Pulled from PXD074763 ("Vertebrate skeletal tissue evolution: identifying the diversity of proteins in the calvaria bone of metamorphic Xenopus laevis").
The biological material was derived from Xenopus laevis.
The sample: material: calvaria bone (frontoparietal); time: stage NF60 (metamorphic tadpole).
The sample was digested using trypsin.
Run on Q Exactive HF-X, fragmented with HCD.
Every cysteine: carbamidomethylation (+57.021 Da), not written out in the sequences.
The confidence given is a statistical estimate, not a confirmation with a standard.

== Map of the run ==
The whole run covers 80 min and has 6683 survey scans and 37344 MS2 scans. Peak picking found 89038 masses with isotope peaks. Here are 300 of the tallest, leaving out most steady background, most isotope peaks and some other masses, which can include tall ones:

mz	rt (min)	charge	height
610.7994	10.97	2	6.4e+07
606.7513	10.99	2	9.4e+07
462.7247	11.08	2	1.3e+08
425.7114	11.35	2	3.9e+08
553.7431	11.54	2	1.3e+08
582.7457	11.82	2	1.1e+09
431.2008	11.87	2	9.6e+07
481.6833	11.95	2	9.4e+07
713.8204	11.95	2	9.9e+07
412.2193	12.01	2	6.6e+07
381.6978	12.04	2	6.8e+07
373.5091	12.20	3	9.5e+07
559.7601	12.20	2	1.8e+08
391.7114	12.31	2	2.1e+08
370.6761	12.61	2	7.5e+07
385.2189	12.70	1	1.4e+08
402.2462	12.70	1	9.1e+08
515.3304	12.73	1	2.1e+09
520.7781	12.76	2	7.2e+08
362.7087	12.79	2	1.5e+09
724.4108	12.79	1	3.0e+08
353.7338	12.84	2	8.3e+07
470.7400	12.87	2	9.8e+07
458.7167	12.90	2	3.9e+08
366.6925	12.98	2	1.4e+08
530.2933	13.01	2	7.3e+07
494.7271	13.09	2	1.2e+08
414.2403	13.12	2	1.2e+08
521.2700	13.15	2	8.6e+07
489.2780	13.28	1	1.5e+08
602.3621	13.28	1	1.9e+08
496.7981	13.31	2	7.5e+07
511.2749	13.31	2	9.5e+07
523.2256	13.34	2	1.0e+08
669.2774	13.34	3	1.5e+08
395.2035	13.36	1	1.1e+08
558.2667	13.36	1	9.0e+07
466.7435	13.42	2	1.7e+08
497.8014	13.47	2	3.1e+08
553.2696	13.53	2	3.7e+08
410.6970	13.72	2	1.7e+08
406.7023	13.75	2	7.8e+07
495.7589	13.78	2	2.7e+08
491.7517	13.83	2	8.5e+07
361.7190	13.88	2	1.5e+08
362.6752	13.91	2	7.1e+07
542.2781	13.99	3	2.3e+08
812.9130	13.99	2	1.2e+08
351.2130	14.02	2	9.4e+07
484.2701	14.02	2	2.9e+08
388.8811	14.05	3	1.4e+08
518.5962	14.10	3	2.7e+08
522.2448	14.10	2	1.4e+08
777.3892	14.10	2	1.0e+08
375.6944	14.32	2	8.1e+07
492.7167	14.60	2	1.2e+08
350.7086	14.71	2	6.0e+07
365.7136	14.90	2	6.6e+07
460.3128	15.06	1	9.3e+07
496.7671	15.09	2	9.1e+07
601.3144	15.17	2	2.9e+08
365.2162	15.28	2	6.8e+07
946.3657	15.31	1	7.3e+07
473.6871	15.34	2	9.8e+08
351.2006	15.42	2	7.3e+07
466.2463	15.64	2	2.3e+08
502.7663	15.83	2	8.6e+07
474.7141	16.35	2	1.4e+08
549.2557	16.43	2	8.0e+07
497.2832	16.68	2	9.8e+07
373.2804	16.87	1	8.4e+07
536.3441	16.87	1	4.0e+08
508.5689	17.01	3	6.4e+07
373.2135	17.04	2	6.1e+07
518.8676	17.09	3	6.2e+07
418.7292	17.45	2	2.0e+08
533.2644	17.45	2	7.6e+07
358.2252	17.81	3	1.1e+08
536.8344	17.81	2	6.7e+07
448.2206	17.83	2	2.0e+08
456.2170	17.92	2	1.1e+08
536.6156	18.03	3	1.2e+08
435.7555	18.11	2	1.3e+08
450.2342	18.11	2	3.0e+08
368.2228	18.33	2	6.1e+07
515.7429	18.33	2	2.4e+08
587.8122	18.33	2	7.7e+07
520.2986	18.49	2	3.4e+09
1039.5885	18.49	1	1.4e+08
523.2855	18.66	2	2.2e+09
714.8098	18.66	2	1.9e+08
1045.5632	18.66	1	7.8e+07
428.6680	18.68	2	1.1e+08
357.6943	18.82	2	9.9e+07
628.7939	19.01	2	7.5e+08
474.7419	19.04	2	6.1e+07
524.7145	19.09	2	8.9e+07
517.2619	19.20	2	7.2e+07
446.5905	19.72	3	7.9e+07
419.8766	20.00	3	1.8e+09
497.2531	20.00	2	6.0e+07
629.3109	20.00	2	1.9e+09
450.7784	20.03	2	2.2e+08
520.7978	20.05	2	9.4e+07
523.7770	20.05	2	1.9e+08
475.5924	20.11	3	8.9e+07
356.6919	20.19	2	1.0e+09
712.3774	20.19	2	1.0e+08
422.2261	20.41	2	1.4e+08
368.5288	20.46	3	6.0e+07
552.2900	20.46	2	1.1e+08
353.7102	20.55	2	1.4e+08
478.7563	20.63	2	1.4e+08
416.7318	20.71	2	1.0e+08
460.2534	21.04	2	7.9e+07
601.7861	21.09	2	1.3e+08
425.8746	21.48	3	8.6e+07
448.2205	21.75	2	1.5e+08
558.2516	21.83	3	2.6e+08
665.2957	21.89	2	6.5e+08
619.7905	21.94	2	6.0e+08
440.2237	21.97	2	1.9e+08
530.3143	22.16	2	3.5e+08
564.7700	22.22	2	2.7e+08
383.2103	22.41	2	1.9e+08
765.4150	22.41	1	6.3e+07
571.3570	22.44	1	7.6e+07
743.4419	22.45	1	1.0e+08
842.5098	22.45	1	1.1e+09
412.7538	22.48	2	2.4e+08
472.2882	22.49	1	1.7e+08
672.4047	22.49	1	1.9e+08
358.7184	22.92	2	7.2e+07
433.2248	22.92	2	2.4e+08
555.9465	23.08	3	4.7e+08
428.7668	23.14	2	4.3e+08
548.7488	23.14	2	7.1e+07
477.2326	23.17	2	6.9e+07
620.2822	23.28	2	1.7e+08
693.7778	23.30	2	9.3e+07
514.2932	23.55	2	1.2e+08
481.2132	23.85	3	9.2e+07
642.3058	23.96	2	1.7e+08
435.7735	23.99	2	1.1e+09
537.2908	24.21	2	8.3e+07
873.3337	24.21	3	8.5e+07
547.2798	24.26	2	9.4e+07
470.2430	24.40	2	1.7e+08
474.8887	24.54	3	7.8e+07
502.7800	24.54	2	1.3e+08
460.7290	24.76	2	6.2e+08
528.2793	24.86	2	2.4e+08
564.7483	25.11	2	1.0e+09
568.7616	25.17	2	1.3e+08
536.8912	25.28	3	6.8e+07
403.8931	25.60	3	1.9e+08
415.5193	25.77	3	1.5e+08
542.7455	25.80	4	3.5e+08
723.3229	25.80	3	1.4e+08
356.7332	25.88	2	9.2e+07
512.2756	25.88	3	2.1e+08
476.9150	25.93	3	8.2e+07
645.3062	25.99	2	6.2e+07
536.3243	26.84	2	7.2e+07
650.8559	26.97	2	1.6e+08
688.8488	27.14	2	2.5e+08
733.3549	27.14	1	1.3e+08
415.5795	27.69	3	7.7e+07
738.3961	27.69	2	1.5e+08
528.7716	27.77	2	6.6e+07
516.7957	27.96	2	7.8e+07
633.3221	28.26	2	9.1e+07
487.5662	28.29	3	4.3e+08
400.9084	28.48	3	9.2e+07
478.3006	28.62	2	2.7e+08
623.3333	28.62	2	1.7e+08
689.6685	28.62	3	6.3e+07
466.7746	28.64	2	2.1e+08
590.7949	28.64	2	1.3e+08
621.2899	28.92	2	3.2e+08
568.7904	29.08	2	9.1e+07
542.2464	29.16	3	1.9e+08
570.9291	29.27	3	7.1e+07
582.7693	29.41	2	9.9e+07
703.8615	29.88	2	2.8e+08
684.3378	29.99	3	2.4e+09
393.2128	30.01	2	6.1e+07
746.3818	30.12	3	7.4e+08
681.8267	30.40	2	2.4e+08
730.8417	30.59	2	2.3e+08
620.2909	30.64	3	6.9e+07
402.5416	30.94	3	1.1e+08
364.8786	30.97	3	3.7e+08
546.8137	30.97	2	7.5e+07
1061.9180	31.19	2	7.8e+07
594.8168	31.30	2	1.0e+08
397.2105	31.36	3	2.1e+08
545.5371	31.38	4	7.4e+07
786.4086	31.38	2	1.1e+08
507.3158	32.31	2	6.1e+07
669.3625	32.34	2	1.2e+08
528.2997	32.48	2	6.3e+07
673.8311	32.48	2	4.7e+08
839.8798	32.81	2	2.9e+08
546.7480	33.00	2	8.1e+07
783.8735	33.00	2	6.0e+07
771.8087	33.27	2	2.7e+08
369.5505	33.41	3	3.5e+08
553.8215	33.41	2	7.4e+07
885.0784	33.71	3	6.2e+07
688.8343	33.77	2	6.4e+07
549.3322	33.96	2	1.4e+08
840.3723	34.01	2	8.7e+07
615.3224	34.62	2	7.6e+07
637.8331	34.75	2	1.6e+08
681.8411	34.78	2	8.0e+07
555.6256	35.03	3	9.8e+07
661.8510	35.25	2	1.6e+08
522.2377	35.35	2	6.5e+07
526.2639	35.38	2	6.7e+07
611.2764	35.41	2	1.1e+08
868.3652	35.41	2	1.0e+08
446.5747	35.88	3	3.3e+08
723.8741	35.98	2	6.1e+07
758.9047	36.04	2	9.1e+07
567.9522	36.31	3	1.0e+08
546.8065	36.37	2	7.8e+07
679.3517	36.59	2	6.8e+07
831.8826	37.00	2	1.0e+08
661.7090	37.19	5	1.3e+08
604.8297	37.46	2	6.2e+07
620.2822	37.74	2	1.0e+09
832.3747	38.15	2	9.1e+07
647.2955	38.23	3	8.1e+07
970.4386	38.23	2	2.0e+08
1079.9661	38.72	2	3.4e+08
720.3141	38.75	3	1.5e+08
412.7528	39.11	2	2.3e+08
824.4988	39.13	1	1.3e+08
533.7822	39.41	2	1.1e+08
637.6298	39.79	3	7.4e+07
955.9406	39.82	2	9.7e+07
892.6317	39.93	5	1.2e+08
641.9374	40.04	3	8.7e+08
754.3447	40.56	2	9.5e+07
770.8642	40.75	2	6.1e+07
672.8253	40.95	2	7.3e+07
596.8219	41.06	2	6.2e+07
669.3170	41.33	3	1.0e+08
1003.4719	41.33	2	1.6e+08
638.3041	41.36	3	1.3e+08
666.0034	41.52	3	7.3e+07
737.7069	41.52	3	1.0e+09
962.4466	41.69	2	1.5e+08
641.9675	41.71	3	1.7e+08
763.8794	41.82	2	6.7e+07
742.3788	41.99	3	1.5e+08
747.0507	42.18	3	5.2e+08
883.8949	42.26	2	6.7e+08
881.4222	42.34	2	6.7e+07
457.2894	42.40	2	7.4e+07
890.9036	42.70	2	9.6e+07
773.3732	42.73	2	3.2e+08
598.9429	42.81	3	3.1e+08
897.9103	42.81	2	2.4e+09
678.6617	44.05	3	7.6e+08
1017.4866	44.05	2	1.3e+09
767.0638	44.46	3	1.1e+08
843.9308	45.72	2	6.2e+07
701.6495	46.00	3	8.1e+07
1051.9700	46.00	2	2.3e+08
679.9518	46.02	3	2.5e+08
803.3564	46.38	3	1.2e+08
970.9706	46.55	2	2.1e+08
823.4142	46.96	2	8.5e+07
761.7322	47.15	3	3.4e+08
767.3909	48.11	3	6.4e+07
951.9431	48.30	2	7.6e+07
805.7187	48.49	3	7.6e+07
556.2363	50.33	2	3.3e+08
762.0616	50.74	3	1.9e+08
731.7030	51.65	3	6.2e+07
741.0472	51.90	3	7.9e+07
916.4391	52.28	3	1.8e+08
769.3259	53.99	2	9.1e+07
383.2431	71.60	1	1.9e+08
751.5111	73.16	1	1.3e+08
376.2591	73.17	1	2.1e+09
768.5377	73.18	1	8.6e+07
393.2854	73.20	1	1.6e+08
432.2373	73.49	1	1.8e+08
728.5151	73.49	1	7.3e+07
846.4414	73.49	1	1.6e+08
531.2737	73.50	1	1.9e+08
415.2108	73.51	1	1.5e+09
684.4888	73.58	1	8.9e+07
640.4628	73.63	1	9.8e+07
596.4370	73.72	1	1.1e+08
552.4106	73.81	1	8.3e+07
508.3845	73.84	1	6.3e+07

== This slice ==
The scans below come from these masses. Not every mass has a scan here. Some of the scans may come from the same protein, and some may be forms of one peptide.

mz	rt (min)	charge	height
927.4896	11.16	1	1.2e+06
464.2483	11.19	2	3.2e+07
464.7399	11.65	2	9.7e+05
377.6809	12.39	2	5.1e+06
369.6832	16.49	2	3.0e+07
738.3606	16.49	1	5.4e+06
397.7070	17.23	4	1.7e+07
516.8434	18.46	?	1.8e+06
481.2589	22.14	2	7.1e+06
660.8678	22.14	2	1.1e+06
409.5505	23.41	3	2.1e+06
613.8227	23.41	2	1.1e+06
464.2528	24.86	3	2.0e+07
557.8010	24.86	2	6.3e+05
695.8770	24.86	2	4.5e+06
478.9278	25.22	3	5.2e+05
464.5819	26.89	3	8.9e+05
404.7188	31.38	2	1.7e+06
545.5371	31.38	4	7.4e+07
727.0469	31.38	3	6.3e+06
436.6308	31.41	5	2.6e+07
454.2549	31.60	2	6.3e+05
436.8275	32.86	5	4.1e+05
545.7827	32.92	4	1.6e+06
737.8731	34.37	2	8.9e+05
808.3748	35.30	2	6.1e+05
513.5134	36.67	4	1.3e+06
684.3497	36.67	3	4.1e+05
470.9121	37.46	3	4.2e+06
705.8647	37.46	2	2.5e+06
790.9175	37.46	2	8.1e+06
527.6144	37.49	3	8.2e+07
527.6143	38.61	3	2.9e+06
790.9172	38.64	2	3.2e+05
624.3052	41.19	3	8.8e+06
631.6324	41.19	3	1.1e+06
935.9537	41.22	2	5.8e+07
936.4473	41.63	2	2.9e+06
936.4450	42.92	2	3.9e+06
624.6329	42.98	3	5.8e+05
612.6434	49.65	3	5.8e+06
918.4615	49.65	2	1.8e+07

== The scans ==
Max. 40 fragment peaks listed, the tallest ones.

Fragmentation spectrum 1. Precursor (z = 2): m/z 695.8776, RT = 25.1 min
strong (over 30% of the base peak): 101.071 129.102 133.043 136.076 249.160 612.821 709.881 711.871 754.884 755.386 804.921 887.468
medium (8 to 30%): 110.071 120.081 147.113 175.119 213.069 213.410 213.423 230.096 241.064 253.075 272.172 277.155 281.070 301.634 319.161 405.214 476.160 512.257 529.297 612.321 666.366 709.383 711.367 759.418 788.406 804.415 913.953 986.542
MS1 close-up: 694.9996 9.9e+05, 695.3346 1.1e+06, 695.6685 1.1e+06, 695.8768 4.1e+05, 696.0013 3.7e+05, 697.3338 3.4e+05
First choice: YIQVVYLHNNK [secure]
Assignments: 147.113 [y1], 512.257 [y4], 788.406 [y6], 887.468 [y7], 986.542 [y8], 277.155 [b2], 405.214 [b3], 129.102 [y1-H2O], 249.160 [a2], 101.071 [immonium Q], 110.071 [immonium H], 136.076 [immonium Y]

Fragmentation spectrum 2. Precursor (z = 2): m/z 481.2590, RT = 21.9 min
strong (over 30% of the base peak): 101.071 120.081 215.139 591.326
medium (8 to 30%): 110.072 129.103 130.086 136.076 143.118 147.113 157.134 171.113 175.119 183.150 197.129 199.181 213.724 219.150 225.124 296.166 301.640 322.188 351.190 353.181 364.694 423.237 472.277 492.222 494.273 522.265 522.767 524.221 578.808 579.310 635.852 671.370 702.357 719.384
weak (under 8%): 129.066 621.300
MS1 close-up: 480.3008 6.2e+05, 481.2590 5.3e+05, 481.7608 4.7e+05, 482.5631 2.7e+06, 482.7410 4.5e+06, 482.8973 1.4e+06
First choice: EIQPATFR [secure]
Assignments: 175.119 [y1], 322.188 [y2], 423.237 [y3], 494.273 [y4], 591.326 [y5], 296.166 [y5²⁺], 719.384 [y6], 702.357 [y6-NH3], 351.190 [y6-H2O²⁺], 225.124 [b2-H2O], 353.181 [b3-H2O], 215.139 [a2], 101.071 [immonium Q], 120.081 [immonium F]

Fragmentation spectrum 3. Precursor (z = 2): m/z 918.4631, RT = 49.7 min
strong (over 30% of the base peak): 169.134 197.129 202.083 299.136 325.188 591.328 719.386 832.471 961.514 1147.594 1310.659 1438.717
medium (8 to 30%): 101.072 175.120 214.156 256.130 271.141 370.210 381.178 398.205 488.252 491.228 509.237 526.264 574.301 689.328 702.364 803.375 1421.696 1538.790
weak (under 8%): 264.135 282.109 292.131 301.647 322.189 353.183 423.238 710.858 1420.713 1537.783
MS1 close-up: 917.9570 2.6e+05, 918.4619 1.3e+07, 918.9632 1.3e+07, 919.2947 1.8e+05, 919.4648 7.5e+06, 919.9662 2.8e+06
Against scan 2, the neutral mass is about 874.41 Da heavier. Recurring here: that scan's y1, y2, y3, y5 and y6.
First choice: SNPVQYWEIQPATFR [probable]
Assignments: 175.120 [y1], 322.189 [y2], 423.238 [y3], 591.328 [y5], 719.386 [y6], 832.471 [y7], 961.514 [y8], 1147.594 [y9], 574.301 [y9²⁺], 1310.659 [y10], 1438.717 [y11], 1537.783 [y12], 202.083 [b2], 299.136 [b3], 398.205 [b4], 526.264 [b5], 689.328 [b6], 702.364 [y6-NH3], 1420.713 [y11-H2O], 1421.696 [y11-NH3], 710.858 [y11-H2O²⁺], 282.109 [b3-NH3], 381.178 [b4-NH3], 509.237 [b5-NH3], 271.141 [a3], 370.210 [a4], 169.134 [internal PV-CO], 197.129 [internal PV], 264.135 [internal QY-CO], 292.131 [internal QY], 325.188 [internal PVQ], 488.252 [internal PVQY], 803.375 [internal PVQYWE], 101.072 [immonium Q], 1538.790 [y12+i]

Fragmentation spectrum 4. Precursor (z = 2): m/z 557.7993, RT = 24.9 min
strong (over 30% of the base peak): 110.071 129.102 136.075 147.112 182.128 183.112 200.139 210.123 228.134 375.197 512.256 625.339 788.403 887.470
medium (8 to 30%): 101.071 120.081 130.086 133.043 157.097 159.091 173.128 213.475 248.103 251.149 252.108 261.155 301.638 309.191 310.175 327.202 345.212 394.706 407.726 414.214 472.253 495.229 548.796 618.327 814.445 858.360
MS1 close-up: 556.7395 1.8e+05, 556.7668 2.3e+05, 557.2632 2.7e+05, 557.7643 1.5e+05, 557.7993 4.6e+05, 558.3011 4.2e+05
Against scan 1, the neutral mass is about 276.16 Da lighter. The two peak together, so the shorter may have broken off the longer in the ion source. Recurring here: that scan's y1, y4, y6 and y7.
First choice: QVVYLHNNK [probable]
Assignments: 147.112 [y1], 261.155 [y2], 375.197 [y3], 512.256 [y4], 625.339 [y5], 788.403 [y6], 394.706 [y6²⁺], 887.470 [y7], 228.134 [b2], 327.202 [b3], 129.102 [y1-H2O], 130.086 [y1-NH3], 495.229 [y4-NH3], 210.123 [b2-H2O], 309.191 [b3-H2O], 310.175 [b3-NH3], 472.253 [b4-H2O], 101.071 [a1], 200.139 [a2], 548.796 [p-H2O²⁺], 251.149 [internal LH], 252.108 [internal HN], 414.214 [internal YLH], 110.071 [immonium H], 136.075 [immonium Y]

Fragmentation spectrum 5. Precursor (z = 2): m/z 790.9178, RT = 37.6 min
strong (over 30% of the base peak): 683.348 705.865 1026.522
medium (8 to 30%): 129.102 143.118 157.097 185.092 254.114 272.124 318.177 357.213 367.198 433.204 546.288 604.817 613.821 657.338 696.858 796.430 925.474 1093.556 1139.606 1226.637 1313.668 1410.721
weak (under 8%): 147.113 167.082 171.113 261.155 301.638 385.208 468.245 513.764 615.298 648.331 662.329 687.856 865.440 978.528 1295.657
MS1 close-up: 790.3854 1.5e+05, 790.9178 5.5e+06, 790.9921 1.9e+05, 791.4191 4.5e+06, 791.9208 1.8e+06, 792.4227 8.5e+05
First choice: GLPSSLTELHLDGNK [secure]
Assignments: 147.113 [y1], 261.155 [y2], 318.177 [y3], 433.204 [y4], 546.288 [y5], 683.348 [y6], 796.430 [y7], 925.474 [y8], 1026.522 [y9], 513.764 [y9²⁺], 1139.606 [y10], 1226.637 [y11], 613.821 [y11²⁺], 1313.668 [y12], 657.338 [y12²⁺], 1410.721 [y13], 705.865 [y13²⁺], 171.113 [b2], 129.102 [y1-H2O], 604.817 [y11-H2O²⁺], 1295.657 [y12-H2O], 648.331 [y12-H2O²⁺], 696.858 [y13-H2O²⁺], 143.118 [a2], 157.097 [internal PS-CO], 167.082 [internal PS-H2O], 185.092 [internal PS], 254.114 [internal PSS-H2O], 272.124 [internal PSS], 385.208 [internal LPSS], 615.298 [internal PSSLTE]

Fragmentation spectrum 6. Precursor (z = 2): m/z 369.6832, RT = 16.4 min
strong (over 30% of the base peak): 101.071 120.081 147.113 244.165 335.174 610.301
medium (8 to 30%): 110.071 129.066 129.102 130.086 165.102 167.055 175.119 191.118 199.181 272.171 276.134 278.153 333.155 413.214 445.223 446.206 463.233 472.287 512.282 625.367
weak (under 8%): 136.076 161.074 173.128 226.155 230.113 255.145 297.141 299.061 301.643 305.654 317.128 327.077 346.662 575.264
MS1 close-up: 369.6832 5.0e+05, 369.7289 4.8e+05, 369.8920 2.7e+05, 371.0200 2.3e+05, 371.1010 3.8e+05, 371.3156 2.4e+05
First choice: GAFQGMK [secure]
Assignments: 147.113 [y1], 278.153 [y2], 335.174 [y3], 463.233 [y4], 610.301 [y5], 305.654 [y5²⁺], 129.066 [b2], 276.134 [b3], 129.102 [y1-H2O], 130.086 [y1-NH3], 445.223 [y4-H2O], 446.206 [y4-NH3], 297.141 [y5-NH3²⁺], 101.071 [a2], 317.128 [internal QGM], 333.155 [internal FQG], 120.081 [immonium F]

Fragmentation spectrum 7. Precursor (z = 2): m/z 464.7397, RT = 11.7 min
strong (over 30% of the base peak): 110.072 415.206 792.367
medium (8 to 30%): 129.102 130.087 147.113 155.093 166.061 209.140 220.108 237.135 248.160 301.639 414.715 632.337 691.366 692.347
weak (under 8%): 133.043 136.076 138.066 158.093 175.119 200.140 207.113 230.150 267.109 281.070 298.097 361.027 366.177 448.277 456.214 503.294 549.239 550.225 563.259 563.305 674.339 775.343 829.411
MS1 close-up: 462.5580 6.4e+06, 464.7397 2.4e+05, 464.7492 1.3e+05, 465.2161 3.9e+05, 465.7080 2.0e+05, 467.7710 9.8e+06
First choice: VHEN(+0.98)SITK [secure]
Assignments: 147.113 [y1], 248.160 [y2], 448.277 [y4], 563.305 [y5], 692.347 [y6], 829.411 [y7], 415.206 [y7²⁺], 237.135 [b2], 366.177 [b3], 129.102 [y1-H2O], 130.087 [y1-NH3], 230.150 [y2-H2O], 674.339 [y6-H2O], 550.225 [b5-H2O], 209.140 [a2], 267.109 [internal HE], 110.072 [immonium H]

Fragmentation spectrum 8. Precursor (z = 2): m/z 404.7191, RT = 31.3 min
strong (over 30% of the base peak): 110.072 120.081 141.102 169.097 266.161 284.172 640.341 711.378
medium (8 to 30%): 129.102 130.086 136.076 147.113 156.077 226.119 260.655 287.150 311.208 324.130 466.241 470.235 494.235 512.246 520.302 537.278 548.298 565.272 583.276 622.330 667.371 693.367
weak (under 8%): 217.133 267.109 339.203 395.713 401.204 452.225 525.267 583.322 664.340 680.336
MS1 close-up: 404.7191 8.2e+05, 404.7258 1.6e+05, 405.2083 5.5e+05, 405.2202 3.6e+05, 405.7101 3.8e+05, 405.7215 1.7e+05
First choice: PAGLGEHK [secure]
Assignments: 147.113 [y1], 284.172 [y2], 470.235 [y4], 583.322 [y5], 640.341 [y6], 711.378 [y7], 169.097 [b2], 226.119 [b3], 339.203 [b4], 525.267 [b6], 129.102 [y1-H2O], 130.086 [y1-NH3], 266.161 [y2-H2O], 452.225 [y4-H2O], 622.330 [y6-H2O], 693.367 [y7-H2O], 141.102 [a2], 311.208 [a4], 395.713 [p-H2O²⁺], 267.109 [internal EH], 324.130 [internal GEH], 110.072 [immonium H]

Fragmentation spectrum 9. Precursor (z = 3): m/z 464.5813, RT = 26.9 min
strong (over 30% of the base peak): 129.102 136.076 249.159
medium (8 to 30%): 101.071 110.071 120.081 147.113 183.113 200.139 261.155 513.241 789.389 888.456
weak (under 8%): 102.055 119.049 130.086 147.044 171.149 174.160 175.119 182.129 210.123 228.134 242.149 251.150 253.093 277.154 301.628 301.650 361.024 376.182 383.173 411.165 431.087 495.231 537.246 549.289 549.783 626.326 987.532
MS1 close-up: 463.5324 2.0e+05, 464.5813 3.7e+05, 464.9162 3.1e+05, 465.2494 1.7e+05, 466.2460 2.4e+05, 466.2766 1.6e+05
Compared with scan 1, this peptide measures about 0.98 Da heavier. The peaks in common include that scan's b2 and y1. Shifted by that mass: scan 1's y4 to 513.241, y6 to 789.389, y7 to 888.456, y8 to 987.532.
First choice: YIQVVYLHN(+0.98)NK [probable]
Assignments: 147.113 [y1], 261.155 [y2], 376.182 [y3], 513.241 [y4], 626.326 [y5], 789.389 [y6], 888.456 [y7], 987.532 [y8], 277.154 [b2], 129.102 [y1-H2O], 130.086 [y1-NH3], 495.231 [y4-H2O], 549.783 [y9-NH3²⁺], 249.159 [a2], 200.139 [internal QV-CO], 228.134 [internal QV], 242.149 [internal IQ], 251.150 [internal LH], 253.093 [internal HN(+0.98)], 101.071 [immonium Q], 110.071 [immonium H], 136.076 [immonium Y]

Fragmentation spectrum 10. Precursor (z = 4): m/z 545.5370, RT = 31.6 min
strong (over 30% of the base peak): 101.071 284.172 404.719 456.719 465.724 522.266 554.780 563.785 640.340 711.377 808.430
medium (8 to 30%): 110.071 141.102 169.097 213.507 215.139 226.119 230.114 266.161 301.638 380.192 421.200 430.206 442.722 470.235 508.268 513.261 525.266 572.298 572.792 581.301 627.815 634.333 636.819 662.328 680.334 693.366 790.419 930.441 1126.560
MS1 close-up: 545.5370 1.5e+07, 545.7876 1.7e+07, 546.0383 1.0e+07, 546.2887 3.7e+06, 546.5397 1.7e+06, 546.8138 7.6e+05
Compared with scan 8, the neutral mass is about 1370.70 Da heavier. The two peak together, so the shorter may have broken off the longer in the ion source. Shared peaks include scan 8's y2, y4, y6 and y7.
First choice: ELHLDHNALTQVPAGLGEHK [secure]
Assignments: 284.172 [y2], 470.235 [y4], 640.340 [y6], 711.377 [y7], 808.430 [y8], 404.719 [y8²⁺], 380.192 [b3], 430.206 [b7²⁺], 930.441 [b8], 465.724 [b8²⁺], 522.266 [b9²⁺], 572.792 [b10²⁺], 636.819 [b11²⁺], 266.161 [y2-H2O], 693.366 [y7-H2O], 790.419 [y8-H2O], 421.200 [b7-H2O²⁺], 456.719 [b8-H2O²⁺], 513.261 [b9-H2O²⁺], 1126.560 [b10-H2O], 563.785 [b10-H2O²⁺], 627.815 [b11-H2O²⁺], 215.139 [a2], 141.102 [internal PA-CO], 169.097 [internal PA], 226.119 [internal PAG], 230.114 [internal TQ], 525.266 [internal PAGLGE], 101.071 [immonium Q], 110.071 [immonium H]

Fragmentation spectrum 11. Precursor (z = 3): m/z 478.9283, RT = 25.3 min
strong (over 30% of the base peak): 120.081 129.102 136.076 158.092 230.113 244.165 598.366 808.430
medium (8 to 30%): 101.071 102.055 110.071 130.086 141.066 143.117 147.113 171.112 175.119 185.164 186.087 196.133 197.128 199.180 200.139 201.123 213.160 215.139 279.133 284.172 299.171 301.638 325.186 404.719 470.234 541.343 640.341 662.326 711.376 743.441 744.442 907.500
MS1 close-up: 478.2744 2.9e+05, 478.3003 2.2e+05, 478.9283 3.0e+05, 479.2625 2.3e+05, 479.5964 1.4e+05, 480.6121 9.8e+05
Relative to scan 8, this peptide measures about 626.34 Da heavier. The peaks in common include that scan's y1, y2, y4, y6 and y7.
First choice: NALTQVPAGLGEHK [secure]
Assignments: 147.113 [y1], 284.172 [y2], 470.234 [y4], 640.341 [y6], 711.376 [y7], 808.430 [y8], 404.719 [y8²⁺], 907.500 [y9], 186.087 [b2], 299.171 [b3], 129.102 [y1-H2O], 130.086 [y1-NH3], 158.092 [a2], 325.186 [internal QVP], 101.071 [immonium Q], 102.055 [immonium E], 110.071 [immonium H]

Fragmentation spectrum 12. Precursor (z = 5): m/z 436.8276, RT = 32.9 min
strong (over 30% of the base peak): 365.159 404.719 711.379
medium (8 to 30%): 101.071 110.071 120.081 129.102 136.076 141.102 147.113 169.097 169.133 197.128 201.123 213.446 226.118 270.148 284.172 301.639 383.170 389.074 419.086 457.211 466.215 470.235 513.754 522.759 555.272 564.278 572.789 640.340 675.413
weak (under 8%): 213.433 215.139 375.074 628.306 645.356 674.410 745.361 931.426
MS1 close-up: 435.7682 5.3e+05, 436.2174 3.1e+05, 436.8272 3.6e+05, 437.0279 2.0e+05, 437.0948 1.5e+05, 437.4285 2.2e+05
Compared with scan 10, this peptide measures about 0.98 Da heavier. The peaks in common include that scan's y2, y4, y6, y7 and y8²⁺. Shifted by that mass, divided by the ion's charge: scan 10's b8 to 931.426, b8²⁺ to 466.215, b9²⁺ to 522.759.
First choice: ELHLDHN(+0.98)ALTQVPAGLGEHK [probable]
Assignments: 147.113 [y1], 284.172 [y2], 470.235 [y4], 640.340 [y6], 711.379 [y7], 404.719 [y8²⁺], 270.148 [y8³⁺], 745.361 [b6], 931.426 [b8], 466.215 [b8²⁺], 522.759 [b9²⁺], 129.102 [y1-H2O], 457.211 [b8-H2O²⁺], 513.754 [b9-H2O²⁺], 564.278 [b10-H2O²⁺], 628.306 [b11-H2O²⁺], 215.139 [a2], 141.102 [internal PA-CO], 169.097 [internal PA], 169.133 [internal VP-CO], 197.128 [internal VP], 226.118 [internal PAG], 101.071 [immonium Q], 110.071 [immonium H]

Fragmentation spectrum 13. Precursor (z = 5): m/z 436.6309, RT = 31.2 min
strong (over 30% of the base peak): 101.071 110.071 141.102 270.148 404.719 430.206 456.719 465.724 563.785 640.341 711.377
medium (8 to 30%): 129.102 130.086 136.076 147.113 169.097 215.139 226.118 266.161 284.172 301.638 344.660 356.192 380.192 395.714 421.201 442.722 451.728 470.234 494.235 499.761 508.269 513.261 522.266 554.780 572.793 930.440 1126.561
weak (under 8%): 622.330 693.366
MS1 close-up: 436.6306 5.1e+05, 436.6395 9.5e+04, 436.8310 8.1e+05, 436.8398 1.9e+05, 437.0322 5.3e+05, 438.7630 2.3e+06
The same neutral mass as scan 10, in a different charge state and at about the same time. The peaks in common include scan 10's b8²⁺, b9²⁺, b10²⁺, y2, y4, y6, y7 and y8²⁺.
First choice: ELHLDHNALTQVPAGLGEHK [secure]
Assignments: 147.113 [y1], 284.172 [y2], 470.234 [y4], 640.341 [y6], 711.377 [y7], 356.192 [y7²⁺], 404.719 [y8²⁺], 270.148 [y8³⁺], 380.192 [b3], 430.206 [b7²⁺], 930.440 [b8], 465.724 [b8²⁺], 522.266 [b9²⁺], 572.793 [b10²⁺], 129.102 [y1-H2O], 130.086 [y1-NH3], 266.161 [y2-H2O], 622.330 [y6-H2O], 693.366 [y7-H2O], 395.714 [y8-H2O²⁺], 421.201 [b7-H2O²⁺], 456.719 [b8-H2O²⁺], 513.261 [b9-H2O²⁺], 1126.561 [b10-H2O], 563.785 [b10-H2O²⁺], 215.139 [a2], 141.102 [internal PA-CO], 169.097 [internal PA], 226.118 [internal PAG], 101.071 [immonium Q], 110.071 [immonium H]

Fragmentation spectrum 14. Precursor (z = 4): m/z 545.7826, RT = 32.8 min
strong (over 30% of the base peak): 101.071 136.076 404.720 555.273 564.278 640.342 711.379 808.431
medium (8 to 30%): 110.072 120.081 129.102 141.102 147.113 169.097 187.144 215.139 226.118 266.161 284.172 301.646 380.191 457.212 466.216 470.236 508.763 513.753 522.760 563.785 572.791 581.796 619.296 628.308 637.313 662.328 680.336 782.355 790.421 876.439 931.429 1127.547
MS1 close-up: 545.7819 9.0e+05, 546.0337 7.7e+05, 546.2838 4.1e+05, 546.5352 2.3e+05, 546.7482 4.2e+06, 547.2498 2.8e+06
Same neutral mass as scan 12, in a different charge state and at about the same time. Recurring here: scan 12's b8²⁺, b9²⁺, y1, y2, y4, y6, y7 and y8²⁺.
First choice: ELHLDHN(+0.98)ALTQVPAGLGEHK [probable]
Assignments: 147.113 [y1], 284.172 [y2], 470.236 [y4], 640.342 [y6], 711.379 [y7], 808.431 [y8], 404.720 [y8²⁺], 380.191 [b3], 931.429 [b8], 466.216 [b8²⁺], 522.760 [b9²⁺], 637.313 [b11²⁺], 129.102 [y1-H2O], 266.161 [y2-H2O], 790.421 [y8-H2O], 457.212 [b8-H2O²⁺], 513.753 [b9-H2O²⁺], 1127.547 [b10-H2O], 564.278 [b10-H2O²⁺], 628.308 [b11-H2O²⁺], 215.139 [a2], 141.102 [internal PA-CO], 169.097 [internal PA], 226.118 [internal PAG], 101.071 [immonium Q], 110.072 [immonium H]

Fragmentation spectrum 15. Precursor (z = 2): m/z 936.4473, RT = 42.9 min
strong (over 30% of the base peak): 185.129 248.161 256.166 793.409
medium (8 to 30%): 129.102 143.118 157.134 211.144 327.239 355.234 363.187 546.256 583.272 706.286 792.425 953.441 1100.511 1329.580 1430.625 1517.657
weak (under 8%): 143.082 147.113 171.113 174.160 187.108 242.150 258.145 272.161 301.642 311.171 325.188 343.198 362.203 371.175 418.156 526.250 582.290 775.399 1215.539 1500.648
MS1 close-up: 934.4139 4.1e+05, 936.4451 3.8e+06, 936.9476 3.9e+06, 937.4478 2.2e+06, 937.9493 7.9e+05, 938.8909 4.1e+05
First choice: IAAVSTNDFCPLGYN(+0.98)TK [secure]
Assignments: 147.113 [y1], 248.161 [y2], 363.187 [y3], 526.250 [y4], 583.272 [y5], 793.409 [y7], 953.441 [y8], 1100.511 [y9], 1215.539 [y10], 1329.580 [y11], 1430.625 [y12], 1517.657 [y13], 185.129 [b2], 256.166 [b3], 355.234 [b4], 129.102 [y1-H2O], 775.399 [y7-H2O], 157.134 [a2], 327.239 [a4], 143.082 [internal AA], 143.118 [internal AV-CO], 171.113 [internal AV], 187.108 [internal VS], 211.144 [internal PL], 242.150 [internal AAV], 258.145 [internal AVS], 371.175 [internal CPL], 418.156 [internal STND], 546.256 [internal PLGYN(+0.98)]

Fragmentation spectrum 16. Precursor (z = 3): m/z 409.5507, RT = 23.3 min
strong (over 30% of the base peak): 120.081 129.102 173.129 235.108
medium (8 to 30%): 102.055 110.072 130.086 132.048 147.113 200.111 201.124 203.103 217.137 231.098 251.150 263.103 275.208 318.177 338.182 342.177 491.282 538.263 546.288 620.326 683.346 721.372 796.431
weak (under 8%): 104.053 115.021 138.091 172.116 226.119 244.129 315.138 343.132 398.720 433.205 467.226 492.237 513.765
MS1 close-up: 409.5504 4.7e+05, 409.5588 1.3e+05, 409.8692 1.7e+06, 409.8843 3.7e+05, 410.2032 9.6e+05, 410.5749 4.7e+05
Against scan 5, this peptide measures about 354.19 Da lighter. Shared peaks include scan 5's y1, y3, y4, y5, y6, y7 and y9²⁺.
First choice: SLTELHLDGNK [secure]
Assignments: 147.113 [y1], 318.177 [y3], 433.205 [y4], 546.288 [y5], 683.346 [y6], 342.177 [y6²⁺], 796.431 [y7], 398.720 [y7²⁺], 513.765 [y9²⁺], 201.124 [b2], 129.102 [y1-H2O], 130.086 [y1-NH3], 244.129 [y2-NH3], 173.129 [a2], 102.055 [immonium E], 110.072 [immonium H]

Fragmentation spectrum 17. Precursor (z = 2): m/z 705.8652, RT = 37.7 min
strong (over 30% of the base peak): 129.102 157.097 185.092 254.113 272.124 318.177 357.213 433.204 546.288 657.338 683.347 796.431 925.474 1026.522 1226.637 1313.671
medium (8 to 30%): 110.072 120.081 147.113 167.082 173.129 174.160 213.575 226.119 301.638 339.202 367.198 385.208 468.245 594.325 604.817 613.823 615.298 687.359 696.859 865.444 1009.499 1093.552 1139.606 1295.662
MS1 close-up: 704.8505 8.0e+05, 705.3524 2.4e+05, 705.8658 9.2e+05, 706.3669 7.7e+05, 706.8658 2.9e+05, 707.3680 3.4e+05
Against scan 5, the neutral mass is about 170.11 Da lighter. The two peak together, so the shorter may have broken off the longer in the ion source. Recurring here: that scan's y7, y8, y9, y10, y11, y11²⁺, y12 and y12²⁺.
First choice: PSSLTELHLDGNK [secure]
Assignments: 147.113 [y1], 318.177 [y3], 433.204 [y4], 546.288 [y5], 683.347 [y6], 796.431 [y7], 925.474 [y8], 1026.522 [y9], 1139.606 [y10], 1226.637 [y11], 613.823 [y11²⁺], 1313.671 [y12], 657.338 [y12²⁺], 185.092 [b2], 272.124 [b3], 385.208 [b4], 615.298 [b6], 865.444 [b8], 1093.552 [b10], 129.102 [y1-H2O], 1009.499 [y9-NH3], 604.817 [y11-H2O²⁺], 1295.662 [y12-H2O], 167.082 [b2-H2O], 254.113 [b3-H2O], 367.198 [b4-H2O], 468.245 [b5-H2O], 157.097 [a2], 357.213 [a4], 696.859 [p-H2O²⁺], 110.072 [immonium H]

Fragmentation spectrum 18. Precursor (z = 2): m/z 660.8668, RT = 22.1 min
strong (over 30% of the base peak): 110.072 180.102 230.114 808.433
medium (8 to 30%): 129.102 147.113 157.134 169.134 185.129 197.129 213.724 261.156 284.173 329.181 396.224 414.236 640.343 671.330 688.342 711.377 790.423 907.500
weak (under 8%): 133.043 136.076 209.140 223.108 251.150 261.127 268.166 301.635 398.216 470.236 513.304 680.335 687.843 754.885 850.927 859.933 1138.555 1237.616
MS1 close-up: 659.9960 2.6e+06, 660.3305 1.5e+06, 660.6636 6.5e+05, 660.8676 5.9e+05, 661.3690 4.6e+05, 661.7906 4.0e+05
Compared with scan 11, the neutral mass is about 114.04 Da lighter. Recurring here: scan 11's y1, y2, y4, y6, y7, y8 and y9. Shifted by that mass: scan 11's b3 to 185.129 (b2 here).
First choice: ALTQVPAGLGEHK [secure]
Assignments: 147.113 [y1], 284.173 [y2], 470.236 [y4], 640.343 [y6], 711.377 [y7], 808.433 [y8], 907.500 [y9], 185.129 [b2], 414.236 [b4], 513.304 [b5], 129.102 [y1-H2O], 790.423 [y8-H2O], 268.166 [b3-H2O], 396.224 [b4-H2O], 157.134 [a2], 169.134 [internal VP-CO], 197.129 [internal VP], 230.114 [internal TQ], 329.181 [internal TQV], 110.072 [immonium H]

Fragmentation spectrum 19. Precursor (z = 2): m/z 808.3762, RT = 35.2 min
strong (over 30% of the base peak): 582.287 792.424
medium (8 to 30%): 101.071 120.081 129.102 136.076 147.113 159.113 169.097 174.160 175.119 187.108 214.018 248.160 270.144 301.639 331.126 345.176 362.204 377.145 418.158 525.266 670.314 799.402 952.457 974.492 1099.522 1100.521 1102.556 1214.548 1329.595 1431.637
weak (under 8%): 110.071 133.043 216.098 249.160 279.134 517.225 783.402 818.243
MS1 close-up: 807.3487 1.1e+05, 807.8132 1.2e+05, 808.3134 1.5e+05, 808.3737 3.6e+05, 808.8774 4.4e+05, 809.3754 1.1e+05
First choice: VSTNDFCPLGYNTK [secure]
Assignments: 147.113 [y1], 248.160 [y2], 362.204 [y3], 525.266 [y4], 582.287 [y5], 792.424 [y7], 952.457 [y8], 1099.522 [y9], 1214.548 [y10], 187.108 [b2], 517.225 [b5], 129.102 [y1-H2O], 345.176 [y3-NH3], 169.097 [b2-H2O], 270.144 [b3-H2O], 159.113 [a2], 216.098 [internal TN], 331.126 [internal TND], 377.145 [internal NDF], 418.158 [internal STND], 120.081 [immonium F], 133.043 [immonium C(cam)], 136.076 [immonium Y], 1100.521 [y9+i]

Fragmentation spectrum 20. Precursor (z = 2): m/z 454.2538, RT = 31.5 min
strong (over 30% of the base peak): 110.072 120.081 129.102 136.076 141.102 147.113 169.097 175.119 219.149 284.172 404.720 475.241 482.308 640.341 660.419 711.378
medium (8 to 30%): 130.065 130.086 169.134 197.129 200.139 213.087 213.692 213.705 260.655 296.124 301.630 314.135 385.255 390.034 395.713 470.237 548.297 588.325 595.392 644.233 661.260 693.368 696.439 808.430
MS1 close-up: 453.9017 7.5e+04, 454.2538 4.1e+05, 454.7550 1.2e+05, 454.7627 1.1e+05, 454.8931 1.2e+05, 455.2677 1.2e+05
Compared with scan 8, this peptide measures about 99.07 Da heavier. Shared peaks include that scan's y1, y2, y4, y6 and y7.
First choice: VPAGLGEHK [secure]
Assignments: 147.113 [y1], 284.172 [y2], 470.237 [y4], 640.341 [y6], 711.378 [y7], 808.430 [y8], 404.720 [y8²⁺], 197.129 [b2], 129.102 [y1-H2O], 130.086 [y1-NH3], 693.368 [y7-H2O], 395.713 [y8-H2O²⁺], 169.134 [a2], 110.072 [immonium H]

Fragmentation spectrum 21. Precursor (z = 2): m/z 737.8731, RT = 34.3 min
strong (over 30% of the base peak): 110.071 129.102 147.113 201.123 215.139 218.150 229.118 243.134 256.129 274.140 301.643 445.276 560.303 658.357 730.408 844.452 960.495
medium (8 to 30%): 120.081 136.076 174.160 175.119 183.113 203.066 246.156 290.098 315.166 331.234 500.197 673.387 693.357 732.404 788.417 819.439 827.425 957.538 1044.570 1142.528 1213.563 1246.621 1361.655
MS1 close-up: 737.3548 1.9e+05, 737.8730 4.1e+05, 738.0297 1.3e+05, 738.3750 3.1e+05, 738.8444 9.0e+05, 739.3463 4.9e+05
First choice: IDSDSLNGLN(+0.98)NLAK [probable]
Assignments: 147.113 [y1], 218.150 [y2], 331.234 [y3], 445.276 [y4], 560.303 [y5], 673.387 [y6], 730.408 [y7], 844.452 [y8], 957.538 [y9], 1044.570 [y10], 1246.621 [y12], 1361.655 [y13], 229.118 [b2], 129.102 [y1-H2O], 827.425 [y8-NH3], 500.197 [b5-H2O], 201.123 [a2], 203.066 [internal DS], 290.098 [internal SDS], 315.166 [internal SLN]

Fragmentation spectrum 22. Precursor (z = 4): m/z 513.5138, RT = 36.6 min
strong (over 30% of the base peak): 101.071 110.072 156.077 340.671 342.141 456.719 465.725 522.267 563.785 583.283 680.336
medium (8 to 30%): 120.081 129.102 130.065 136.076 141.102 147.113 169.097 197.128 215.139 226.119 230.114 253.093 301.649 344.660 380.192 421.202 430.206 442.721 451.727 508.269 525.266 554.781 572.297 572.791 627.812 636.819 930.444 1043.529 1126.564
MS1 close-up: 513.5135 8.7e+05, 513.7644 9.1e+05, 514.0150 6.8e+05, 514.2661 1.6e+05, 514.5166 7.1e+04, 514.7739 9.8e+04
Against scan 13, the neutral mass is about 128.09 Da lighter. Recurring here: scan 13's b3, b7²⁺, b8, b8²⁺, b9²⁺ and b10²⁺. Moved by the same mass, divided by the ion's charge: that scan's y2 to 156.077 (y1 here), y4 to 342.141 (y3 here), y7 to 583.283 (y6 here), y8²⁺ to 340.671 (y7²⁺ here).
First choice: ELHLDHNALTQVPAGLGEH [secure]
Assignments: 156.077 [y1], 342.141 [y3], 583.283 [y6], 680.336 [y7], 340.671 [y7²⁺], 380.192 [b3], 430.206 [b7²⁺], 930.444 [b8], 465.725 [b8²⁺], 1043.529 [b9], 522.267 [b9²⁺], 572.791 [b10²⁺], 636.819 [b11²⁺], 421.202 [b7-H2O²⁺], 456.719 [b8-H2O²⁺], 1126.564 [b10-H2O], 563.785 [b10-H2O²⁺], 627.812 [b11-H2O²⁺], 215.139 [a2], 141.102 [internal PA-CO], 169.097 [internal PA], 197.128 [internal VP], 226.119 [internal PAG], 230.114 [internal TQ], 253.093 [internal DH], 525.266 [internal PAGLGE], 101.071 [immonium Q], 110.072 [immonium H]

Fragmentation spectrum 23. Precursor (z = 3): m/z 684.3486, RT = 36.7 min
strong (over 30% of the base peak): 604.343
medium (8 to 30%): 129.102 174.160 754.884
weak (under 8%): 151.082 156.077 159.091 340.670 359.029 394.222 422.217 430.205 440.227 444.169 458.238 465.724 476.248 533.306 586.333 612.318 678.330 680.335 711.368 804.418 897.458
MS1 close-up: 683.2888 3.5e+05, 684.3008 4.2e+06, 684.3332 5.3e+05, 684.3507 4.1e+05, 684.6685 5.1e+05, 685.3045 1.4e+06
The same neutral mass as scan 22, at another charge and at about the same time. The peaks in common include that scan's b7²⁺, b8²⁺, y1, y7 and y7²⁺.
First choice: ELHLDHNALTQVPAGLGEH [uncertain]
Assignments: 156.077 [y1], 680.335 [y7], 340.670 [y7²⁺], 430.205 [b7²⁺], 465.724 [b8²⁺]

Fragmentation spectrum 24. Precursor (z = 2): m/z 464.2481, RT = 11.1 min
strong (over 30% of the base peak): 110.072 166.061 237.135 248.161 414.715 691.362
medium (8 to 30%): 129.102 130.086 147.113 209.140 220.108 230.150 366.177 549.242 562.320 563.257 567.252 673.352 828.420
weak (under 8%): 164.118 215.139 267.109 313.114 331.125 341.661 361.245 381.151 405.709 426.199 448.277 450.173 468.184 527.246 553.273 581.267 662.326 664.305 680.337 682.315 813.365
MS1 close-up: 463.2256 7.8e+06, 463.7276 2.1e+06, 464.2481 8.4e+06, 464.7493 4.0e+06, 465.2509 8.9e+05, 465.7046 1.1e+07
Against scan 7, the neutral mass is about 0.98 Da lighter. Shared peaks include scan 7's b2, b3, y1, y2 and y4. Moved by the same mass, divided by the ion's charge: scan 7's y5 to 562.320, y6 to 691.362, y7 to 828.420, y7²⁺ to 414.715.
First choice: VHENSITK [secure]
Assignments: 147.113 [y1], 248.161 [y2], 361.245 [y3], 448.277 [y4], 562.320 [y5], 691.362 [y6], 828.420 [y7], 414.715 [y7²⁺], 237.135 [b2], 366.177 [b3], 567.252 [b5], 680.337 [b6], 129.102 [y1-H2O], 130.086 [y1-NH3], 230.150 [y2-H2O], 673.352 [y6-H2O], 405.709 [y7-H2O²⁺], 549.242 [b5-H2O], 662.326 [b6-H2O], 209.140 [a2], 215.139 [internal IT], 267.109 [internal HE], 313.114 [internal ENS-H2O], 331.125 [internal ENS], 381.151 [internal HEN], 468.184 [internal HENS], 110.072 [immonium H]

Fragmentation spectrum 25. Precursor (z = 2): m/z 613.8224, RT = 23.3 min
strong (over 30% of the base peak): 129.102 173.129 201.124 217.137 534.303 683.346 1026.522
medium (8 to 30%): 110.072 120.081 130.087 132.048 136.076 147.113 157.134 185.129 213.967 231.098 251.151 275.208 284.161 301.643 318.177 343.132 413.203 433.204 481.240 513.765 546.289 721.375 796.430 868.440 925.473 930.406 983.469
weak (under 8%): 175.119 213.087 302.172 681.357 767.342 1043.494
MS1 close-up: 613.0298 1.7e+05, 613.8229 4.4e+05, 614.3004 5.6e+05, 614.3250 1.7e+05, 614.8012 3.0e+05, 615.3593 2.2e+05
The same neutral mass as scan 16, at another charge and at about the same time. Recurring here: that scan's b2, y1, y3, y4, y5, y6, y7 and y9²⁺.
First choice: SLTELHLDGNK [secure]
Assignments: 147.113 [y1], 318.177 [y3], 433.204 [y4], 546.289 [y5], 683.346 [y6], 796.430 [y7], 925.473 [y8], 1026.522 [y9], 513.765 [y9²⁺], 201.124 [b2], 302.172 [b3], 681.357 [b6], 129.102 [y1-H2O], 130.087 [y1-NH3], 284.161 [b3-H2O], 413.203 [b4-H2O], 173.129 [a2], 213.087 [internal TE-H2O], 231.098 [internal TE], 251.151 [internal LH], 481.240 [internal TELH], 110.072 [immonium H]

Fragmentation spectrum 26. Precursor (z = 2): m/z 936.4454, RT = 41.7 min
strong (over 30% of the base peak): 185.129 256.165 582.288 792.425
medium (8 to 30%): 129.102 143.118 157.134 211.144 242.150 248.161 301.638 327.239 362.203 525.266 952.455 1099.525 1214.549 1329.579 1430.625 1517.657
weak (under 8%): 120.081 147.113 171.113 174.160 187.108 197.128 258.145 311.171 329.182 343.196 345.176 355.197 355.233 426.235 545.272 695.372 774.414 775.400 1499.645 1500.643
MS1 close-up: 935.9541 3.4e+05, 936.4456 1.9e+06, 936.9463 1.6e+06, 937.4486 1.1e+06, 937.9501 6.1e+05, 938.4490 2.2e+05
Same precursor as scan 15. A modification may sit on another residue here, which would move the fragments between the two sites. Shared peaks include scan 15's b2, b3, b4, y1, y2, y11, y12 and y13.
First choice: IAAVSTN(+0.98)DFCPLGYNTK [secure]
Assignments: 147.113 [y1], 248.161 [y2], 362.203 [y3], 525.266 [y4], 582.288 [y5], 695.372 [y6], 792.425 [y7], 952.455 [y8], 1099.525 [y9], 1214.549 [y10], 1329.579 [y11], 1430.625 [y12], 1517.657 [y13], 185.129 [b2], 256.165 [b3], 355.233 [b4], 129.102 [y1-H2O], 345.176 [y3-NH3], 774.414 [y7-H2O], 775.400 [y7-NH3], 1499.645 [y13-H2O], 1500.643 [y13-NH3], 157.134 [a2], 327.239 [a4], 143.118 [internal AV-CO], 171.113 [internal AV], 187.108 [internal VS], 211.144 [internal PL], 242.150 [internal AAV], 258.145 [internal AVS], 329.182 [internal AAVS], 545.272 [internal PLGYN], 120.081 [immonium F]

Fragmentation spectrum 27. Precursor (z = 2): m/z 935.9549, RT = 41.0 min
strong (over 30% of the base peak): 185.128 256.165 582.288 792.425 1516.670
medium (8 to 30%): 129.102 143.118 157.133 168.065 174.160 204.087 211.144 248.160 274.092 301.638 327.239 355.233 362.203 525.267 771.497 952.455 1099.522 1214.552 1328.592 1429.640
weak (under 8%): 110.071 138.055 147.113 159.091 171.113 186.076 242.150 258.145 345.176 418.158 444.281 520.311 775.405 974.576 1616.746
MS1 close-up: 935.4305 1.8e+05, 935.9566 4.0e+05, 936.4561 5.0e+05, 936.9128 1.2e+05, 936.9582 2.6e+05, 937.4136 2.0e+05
Compared with scan 26, this peptide measures about 0.98 Da lighter. Shared peaks include that scan's y2, y3, y4, y5, y7, y8, y9 and y10. Moved by the same mass: scan 26's y11 to 1328.592, y12 to 1429.640, y13 to 1516.670.
First choice: IAAVSTNDFCPLGYNTK [secure]
Assignments: 147.113 [y1], 248.160 [y2], 362.203 [y3], 525.267 [y4], 582.288 [y5], 792.425 [y7], 952.455 [y8], 1099.522 [y9], 1214.552 [y10], 1328.592 [y11], 1429.640 [y12], 1516.670 [y13], 185.128 [b2], 256.165 [b3], 355.233 [b4], 129.102 [y1-H2O], 345.176 [y3-NH3], 775.405 [y7-NH3], 157.133 [a2], 327.239 [a4], 143.118 [internal AV-CO], 171.113 [internal AV], 211.144 [internal PL], 242.150 [internal AAV], 258.145 [internal AVS], 418.158 [internal STND]

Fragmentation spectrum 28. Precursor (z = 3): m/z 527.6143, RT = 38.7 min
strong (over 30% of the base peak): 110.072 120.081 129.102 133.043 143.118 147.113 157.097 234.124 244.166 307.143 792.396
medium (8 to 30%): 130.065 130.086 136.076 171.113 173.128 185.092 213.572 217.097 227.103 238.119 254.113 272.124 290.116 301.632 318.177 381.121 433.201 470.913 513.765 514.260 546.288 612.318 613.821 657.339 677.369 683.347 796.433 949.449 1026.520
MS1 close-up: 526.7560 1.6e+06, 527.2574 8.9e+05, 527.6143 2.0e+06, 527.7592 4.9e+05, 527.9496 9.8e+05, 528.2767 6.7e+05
Same neutral mass as scan 5, in a different charge state. Recurring here: that scan's y4, y5, y6, y7, y9, y9²⁺, y11²⁺ and y12²⁺.
First choice: GLPSSLTELHLDGNK [secure]
Assignments: 147.113 [y1], 318.177 [y3], 433.201 [y4], 546.288 [y5], 683.347 [y6], 796.433 [y7], 1026.520 [y9], 513.765 [y9²⁺], 613.821 [y11²⁺], 657.339 [y12²⁺], 470.913 [y13³⁺], 171.113 [b2], 129.102 [y1-H2O], 130.086 [y1-NH3], 143.118 [a2], 254.113 [internal PSS-H2O], 272.124 [internal PSS], 110.072 [immonium H]

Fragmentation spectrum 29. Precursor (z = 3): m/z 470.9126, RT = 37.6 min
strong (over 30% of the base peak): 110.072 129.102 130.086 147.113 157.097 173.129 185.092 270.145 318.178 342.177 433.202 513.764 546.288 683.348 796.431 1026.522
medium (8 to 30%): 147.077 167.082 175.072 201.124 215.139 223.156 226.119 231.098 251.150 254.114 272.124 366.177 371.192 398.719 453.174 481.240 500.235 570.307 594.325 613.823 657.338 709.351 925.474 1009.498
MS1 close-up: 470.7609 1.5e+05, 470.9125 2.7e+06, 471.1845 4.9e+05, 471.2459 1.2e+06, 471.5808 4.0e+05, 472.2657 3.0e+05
The same neutral mass as scan 17, in a different charge state and at about the same time. Shared peaks include scan 17's y4, y5, y6, y7, y8, y9, y11²⁺ and y12²⁺.
First choice: PSSLTELHLDGNK [secure]
Assignments: 147.113 [y1], 318.178 [y3], 433.202 [y4], 546.288 [y5], 683.348 [y6], 342.177 [y6²⁺], 796.431 [y7], 398.719 [y7²⁺], 925.474 [y8], 1026.522 [y9], 513.764 [y9²⁺], 570.307 [y10²⁺], 613.823 [y11²⁺], 657.338 [y12²⁺], 185.092 [b2], 272.124 [b3], 129.102 [y1-H2O], 130.086 [y1-NH3], 1009.498 [y9-NH3], 167.082 [b2-H2O], 254.114 [b3-H2O], 157.097 [a2], 147.077 [internal SS-CO], 173.129 [internal SL-CO], 175.072 [internal SS], 201.124 [internal SL], 215.139 [internal LT], 223.156 [internal LH-CO], 231.098 [internal TE], 251.150 [internal LH], 366.177 [internal HLD], 481.240 [internal TELH], 110.072 [immonium H]

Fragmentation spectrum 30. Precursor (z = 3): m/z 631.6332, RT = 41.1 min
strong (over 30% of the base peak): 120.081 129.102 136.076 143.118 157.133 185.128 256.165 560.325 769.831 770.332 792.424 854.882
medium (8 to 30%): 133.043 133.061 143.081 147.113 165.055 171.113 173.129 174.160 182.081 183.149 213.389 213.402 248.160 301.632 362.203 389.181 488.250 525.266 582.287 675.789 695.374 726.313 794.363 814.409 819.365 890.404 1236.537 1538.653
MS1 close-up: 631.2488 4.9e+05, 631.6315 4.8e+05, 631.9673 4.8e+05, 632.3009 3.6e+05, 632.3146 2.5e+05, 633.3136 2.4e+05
Against scan 27, the neutral mass is about 21.98 Da heavier. The peaks in common include scan 27's b2, b3, y1, y2, y3, y4, y5 and y7. Moved by the same mass: that scan's y10 to 1236.537, y13 to 1538.653.
First choice: IAAVSTNDFCPLGYNTK with a sodium ion in place of a proton (+21.982 Da) (unlocalised) [probable]
Assignments: 147.113 [y1], 248.160 [y2], 362.203 [y3], 525.266 [y4], 582.287 [y5], 695.374 [y6], 792.424 [y7], 1236.537 [y10], 675.789 [y11²⁺], 726.313 [y12²⁺], 1538.653 [y13], 769.831 [y13²⁺], 819.365 [y14²⁺], 854.882 [y15²⁺], 890.404 [y16²⁺], 185.128 [b2], 256.165 [b3], 794.363 [b8], 129.102 [y1-H2O], 157.133 [a2], 143.081 [internal AA], 143.118 [internal AV-CO], 171.113 [internal AV], 120.081 [immonium F], 133.043 [immonium C(cam)], 136.076 [immonium Y], 770.332 [y13²⁺+i]

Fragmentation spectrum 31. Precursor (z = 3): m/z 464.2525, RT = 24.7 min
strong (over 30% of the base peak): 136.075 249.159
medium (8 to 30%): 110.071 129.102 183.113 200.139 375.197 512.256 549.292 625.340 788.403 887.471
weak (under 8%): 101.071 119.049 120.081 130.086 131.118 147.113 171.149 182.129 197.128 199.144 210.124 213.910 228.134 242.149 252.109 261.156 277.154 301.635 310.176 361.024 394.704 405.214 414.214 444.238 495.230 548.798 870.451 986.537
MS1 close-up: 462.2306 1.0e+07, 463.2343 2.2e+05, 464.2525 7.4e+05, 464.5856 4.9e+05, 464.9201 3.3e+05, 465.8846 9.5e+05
Same neutral mass as scan 1, at another charge and at about the same time. Recurring here: that scan's b2, b3, y1, y4, y6, y7 and y8.
First choice: YIQVVYLHNNK [secure]
Assignments: 147.113 [y1], 261.156 [y2], 375.197 [y3], 512.256 [y4], 625.340 [y5], 788.403 [y6], 394.704 [y6²⁺], 887.471 [y7], 444.238 [y7²⁺], 986.537 [y8], 277.154 [b2], 405.214 [b3], 129.102 [y1-H2O], 130.086 [y1-NH3], 495.230 [y4-NH3], 870.451 [y7-NH3], 549.292 [y9-NH3²⁺], 249.159 [a2], 171.149 [internal VV-CO], 199.144 [internal VV], 200.139 [internal QV-CO], 228.134 [internal QV], 242.149 [internal IQ], 252.109 [internal HN], 414.214 [internal YLH], 101.071 [immonium Q], 110.071 [immonium H], 136.075 [immonium Y]

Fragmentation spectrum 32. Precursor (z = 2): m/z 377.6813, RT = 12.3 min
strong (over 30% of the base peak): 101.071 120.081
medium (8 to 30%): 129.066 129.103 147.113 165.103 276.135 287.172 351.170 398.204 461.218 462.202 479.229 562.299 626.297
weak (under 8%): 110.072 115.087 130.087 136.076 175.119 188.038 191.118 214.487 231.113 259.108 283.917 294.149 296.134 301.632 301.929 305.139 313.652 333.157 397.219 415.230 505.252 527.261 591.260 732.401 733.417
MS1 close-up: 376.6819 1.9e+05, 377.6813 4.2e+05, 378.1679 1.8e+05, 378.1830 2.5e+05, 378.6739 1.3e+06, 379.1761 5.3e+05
Compared with scan 6, the neutral mass is about 16.00 Da heavier. The peaks in common include that scan's b2, b3 and y1. Moved by the same mass, divided by the ion's charge: scan 6's y2 to 294.149, y3 to 351.170, y4 to 479.229, y5 to 626.297, y5²⁺ to 313.652.
First choice: GAFQGM(+15.99)K [secure]
Assignments: 147.113 [y1], 294.149 [y2], 351.170 [y3], 479.229 [y4], 626.297 [y5], 313.652 [y5²⁺], 129.066 [b2], 276.135 [b3], 461.218 [b5], 129.103 [y1-H2O], 130.087 [y1-NH3], 287.172 [y3-CH4SO], 333.157 [y3-H2O], 415.230 [y4-CH4SO], 462.202 [y4-NH3], 562.299 [y5-CH4SO], 305.139 [y5-NH3²⁺], 101.071 [a2], 120.081 [immonium F]

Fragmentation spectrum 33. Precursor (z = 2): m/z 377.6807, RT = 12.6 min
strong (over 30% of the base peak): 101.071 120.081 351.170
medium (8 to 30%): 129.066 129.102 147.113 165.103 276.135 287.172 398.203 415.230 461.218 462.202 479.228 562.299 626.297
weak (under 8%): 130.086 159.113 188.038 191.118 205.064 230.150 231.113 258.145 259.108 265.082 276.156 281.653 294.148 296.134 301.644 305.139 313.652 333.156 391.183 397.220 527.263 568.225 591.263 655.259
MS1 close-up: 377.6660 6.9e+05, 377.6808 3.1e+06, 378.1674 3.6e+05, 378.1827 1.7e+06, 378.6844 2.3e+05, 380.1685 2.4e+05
Same precursor as scan 32 and at about the same time. The peaks in common include scan 32's b3, b5, y1, y2, y3, y4, y5 and y5²⁺.
First choice: GAFQGM(+15.99)K [secure]
Assignments: 147.113 [y1], 294.148 [y2], 351.170 [y3], 479.228 [y4], 626.297 [y5], 313.652 [y5²⁺], 129.066 [b2], 276.135 [b3], 461.218 [b5], 129.102 [y1-H2O], 130.086 [y1-NH3], 230.150 [y2-CH4SO], 287.172 [y3-CH4SO], 415.230 [y4-CH4SO], 462.202 [y4-NH3], 562.299 [y5-CH4SO], 281.653 [y5-CH4SO²⁺], 305.139 [y5-NH3²⁺], 101.071 [a2], 205.064 [internal GM(+15.99)], 333.156 [internal FQG], 120.081 [immonium F]

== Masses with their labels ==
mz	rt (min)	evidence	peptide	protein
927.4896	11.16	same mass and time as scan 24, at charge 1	VHENSITK	dcn.L
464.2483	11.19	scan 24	VHENSITK	dcn.L
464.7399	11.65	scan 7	VHEN(+0.98)SITK	dcn.L
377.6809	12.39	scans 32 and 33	GAFQGM(+15.99)K	dcn.L
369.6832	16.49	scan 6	GAFQGMK	dcn.L
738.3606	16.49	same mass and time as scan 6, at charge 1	GAFQGMK	dcn.L
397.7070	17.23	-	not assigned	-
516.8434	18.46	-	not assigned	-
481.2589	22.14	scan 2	EIQPATFR	dcn.L
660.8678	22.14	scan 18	ALTQVPAGLGEHK	dcn.L
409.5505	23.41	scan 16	SLTELHLDGNK	dcn.L
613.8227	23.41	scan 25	SLTELHLDGNK	dcn.L
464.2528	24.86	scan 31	YIQVVYLHNNK	dcn.L
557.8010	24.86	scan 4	QVVYLHNNK	dcn.L
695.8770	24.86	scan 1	YIQVVYLHNNK	dcn.L
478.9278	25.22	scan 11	NALTQVPAGLGEHK	dcn.L
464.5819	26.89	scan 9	YIQVVYLHN(+0.98)NK	dcn.L
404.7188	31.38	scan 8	PAGLGEHK	dcn.L
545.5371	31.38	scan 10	ELHLDHNALTQVPAGLGEHK	dcn.L
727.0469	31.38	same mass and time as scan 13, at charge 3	ELHLDHNALTQVPAGLGEHK	dcn.L
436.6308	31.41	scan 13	ELHLDHNALTQVPAGLGEHK	dcn.L
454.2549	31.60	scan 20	VPAGLGEHK	dcn.L
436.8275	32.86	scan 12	ELHLDHN(+0.98)ALTQVPAGLGEHK	dcn.L
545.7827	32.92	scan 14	ELHLDHN(+0.98)ALTQVPAGLGEHK	dcn.L
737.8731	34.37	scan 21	IDSDSLNGLN(+0.98)NLAK	dcn.L
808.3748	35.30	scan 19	VSTNDFCPLGYNTK	dcn.L
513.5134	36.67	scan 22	ELHLDHNALTQVPAGLGEH	dcn.L
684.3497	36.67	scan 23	ELHLDHNALTQVPAGLGEH (uncertain)	dcn.L, if the peptide is right
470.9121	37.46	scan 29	PSSLTELHLDGNK	dcn.L
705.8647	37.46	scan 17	PSSLTELHLDGNK	dcn.L
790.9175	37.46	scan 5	GLPSSLTELHLDGNK	dcn.L
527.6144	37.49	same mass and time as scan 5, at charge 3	GLPSSLTELHLDGNK	dcn.L
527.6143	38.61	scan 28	GLPSSLTELHLDGNK	dcn.L
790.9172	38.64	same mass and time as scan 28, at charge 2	GLPSSLTELHLDGNK	dcn.L
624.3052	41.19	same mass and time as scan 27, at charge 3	IAAVSTNDFCPLGYNTK	dcn.L
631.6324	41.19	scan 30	IAAVSTNDFCPLGYNTK and a sodium ion in place of a proton (+21.982 Da), position not fixed by the fragments	dcn.L
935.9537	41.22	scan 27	IAAVSTNDFCPLGYNTK	dcn.L
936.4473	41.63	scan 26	IAAVSTN(+0.98)DFCPLGYNTK	dcn.L
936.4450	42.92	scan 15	IAAVSTNDFCPLGYN(+0.98)TK	dcn.L
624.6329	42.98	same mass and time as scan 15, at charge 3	IAAVSTNDFCPLGYN(+0.98)TK	dcn.L
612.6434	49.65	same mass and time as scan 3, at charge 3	SNPVQYWEIQPATFR	dcn.L
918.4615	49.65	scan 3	SNPVQYWEIQPATFR	dcn.L

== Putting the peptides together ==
- Scans 1, 2, 3, 4, 5, 6, 7, 8, 9, 10, 11, 12, 13, 14, 15, 16, 17, 18, 19, 20, 21, 22, 24, 25, 26, 27, 28, 29, 30, 31, 32 and 33: 18 peptides of Decorin (dcn.L, Q66J59). These scans cover residues 162-169, 199-205, 223-237, 241-254, 278-325 and 336-350 of its 364 residues. Scan 23 may belong here too.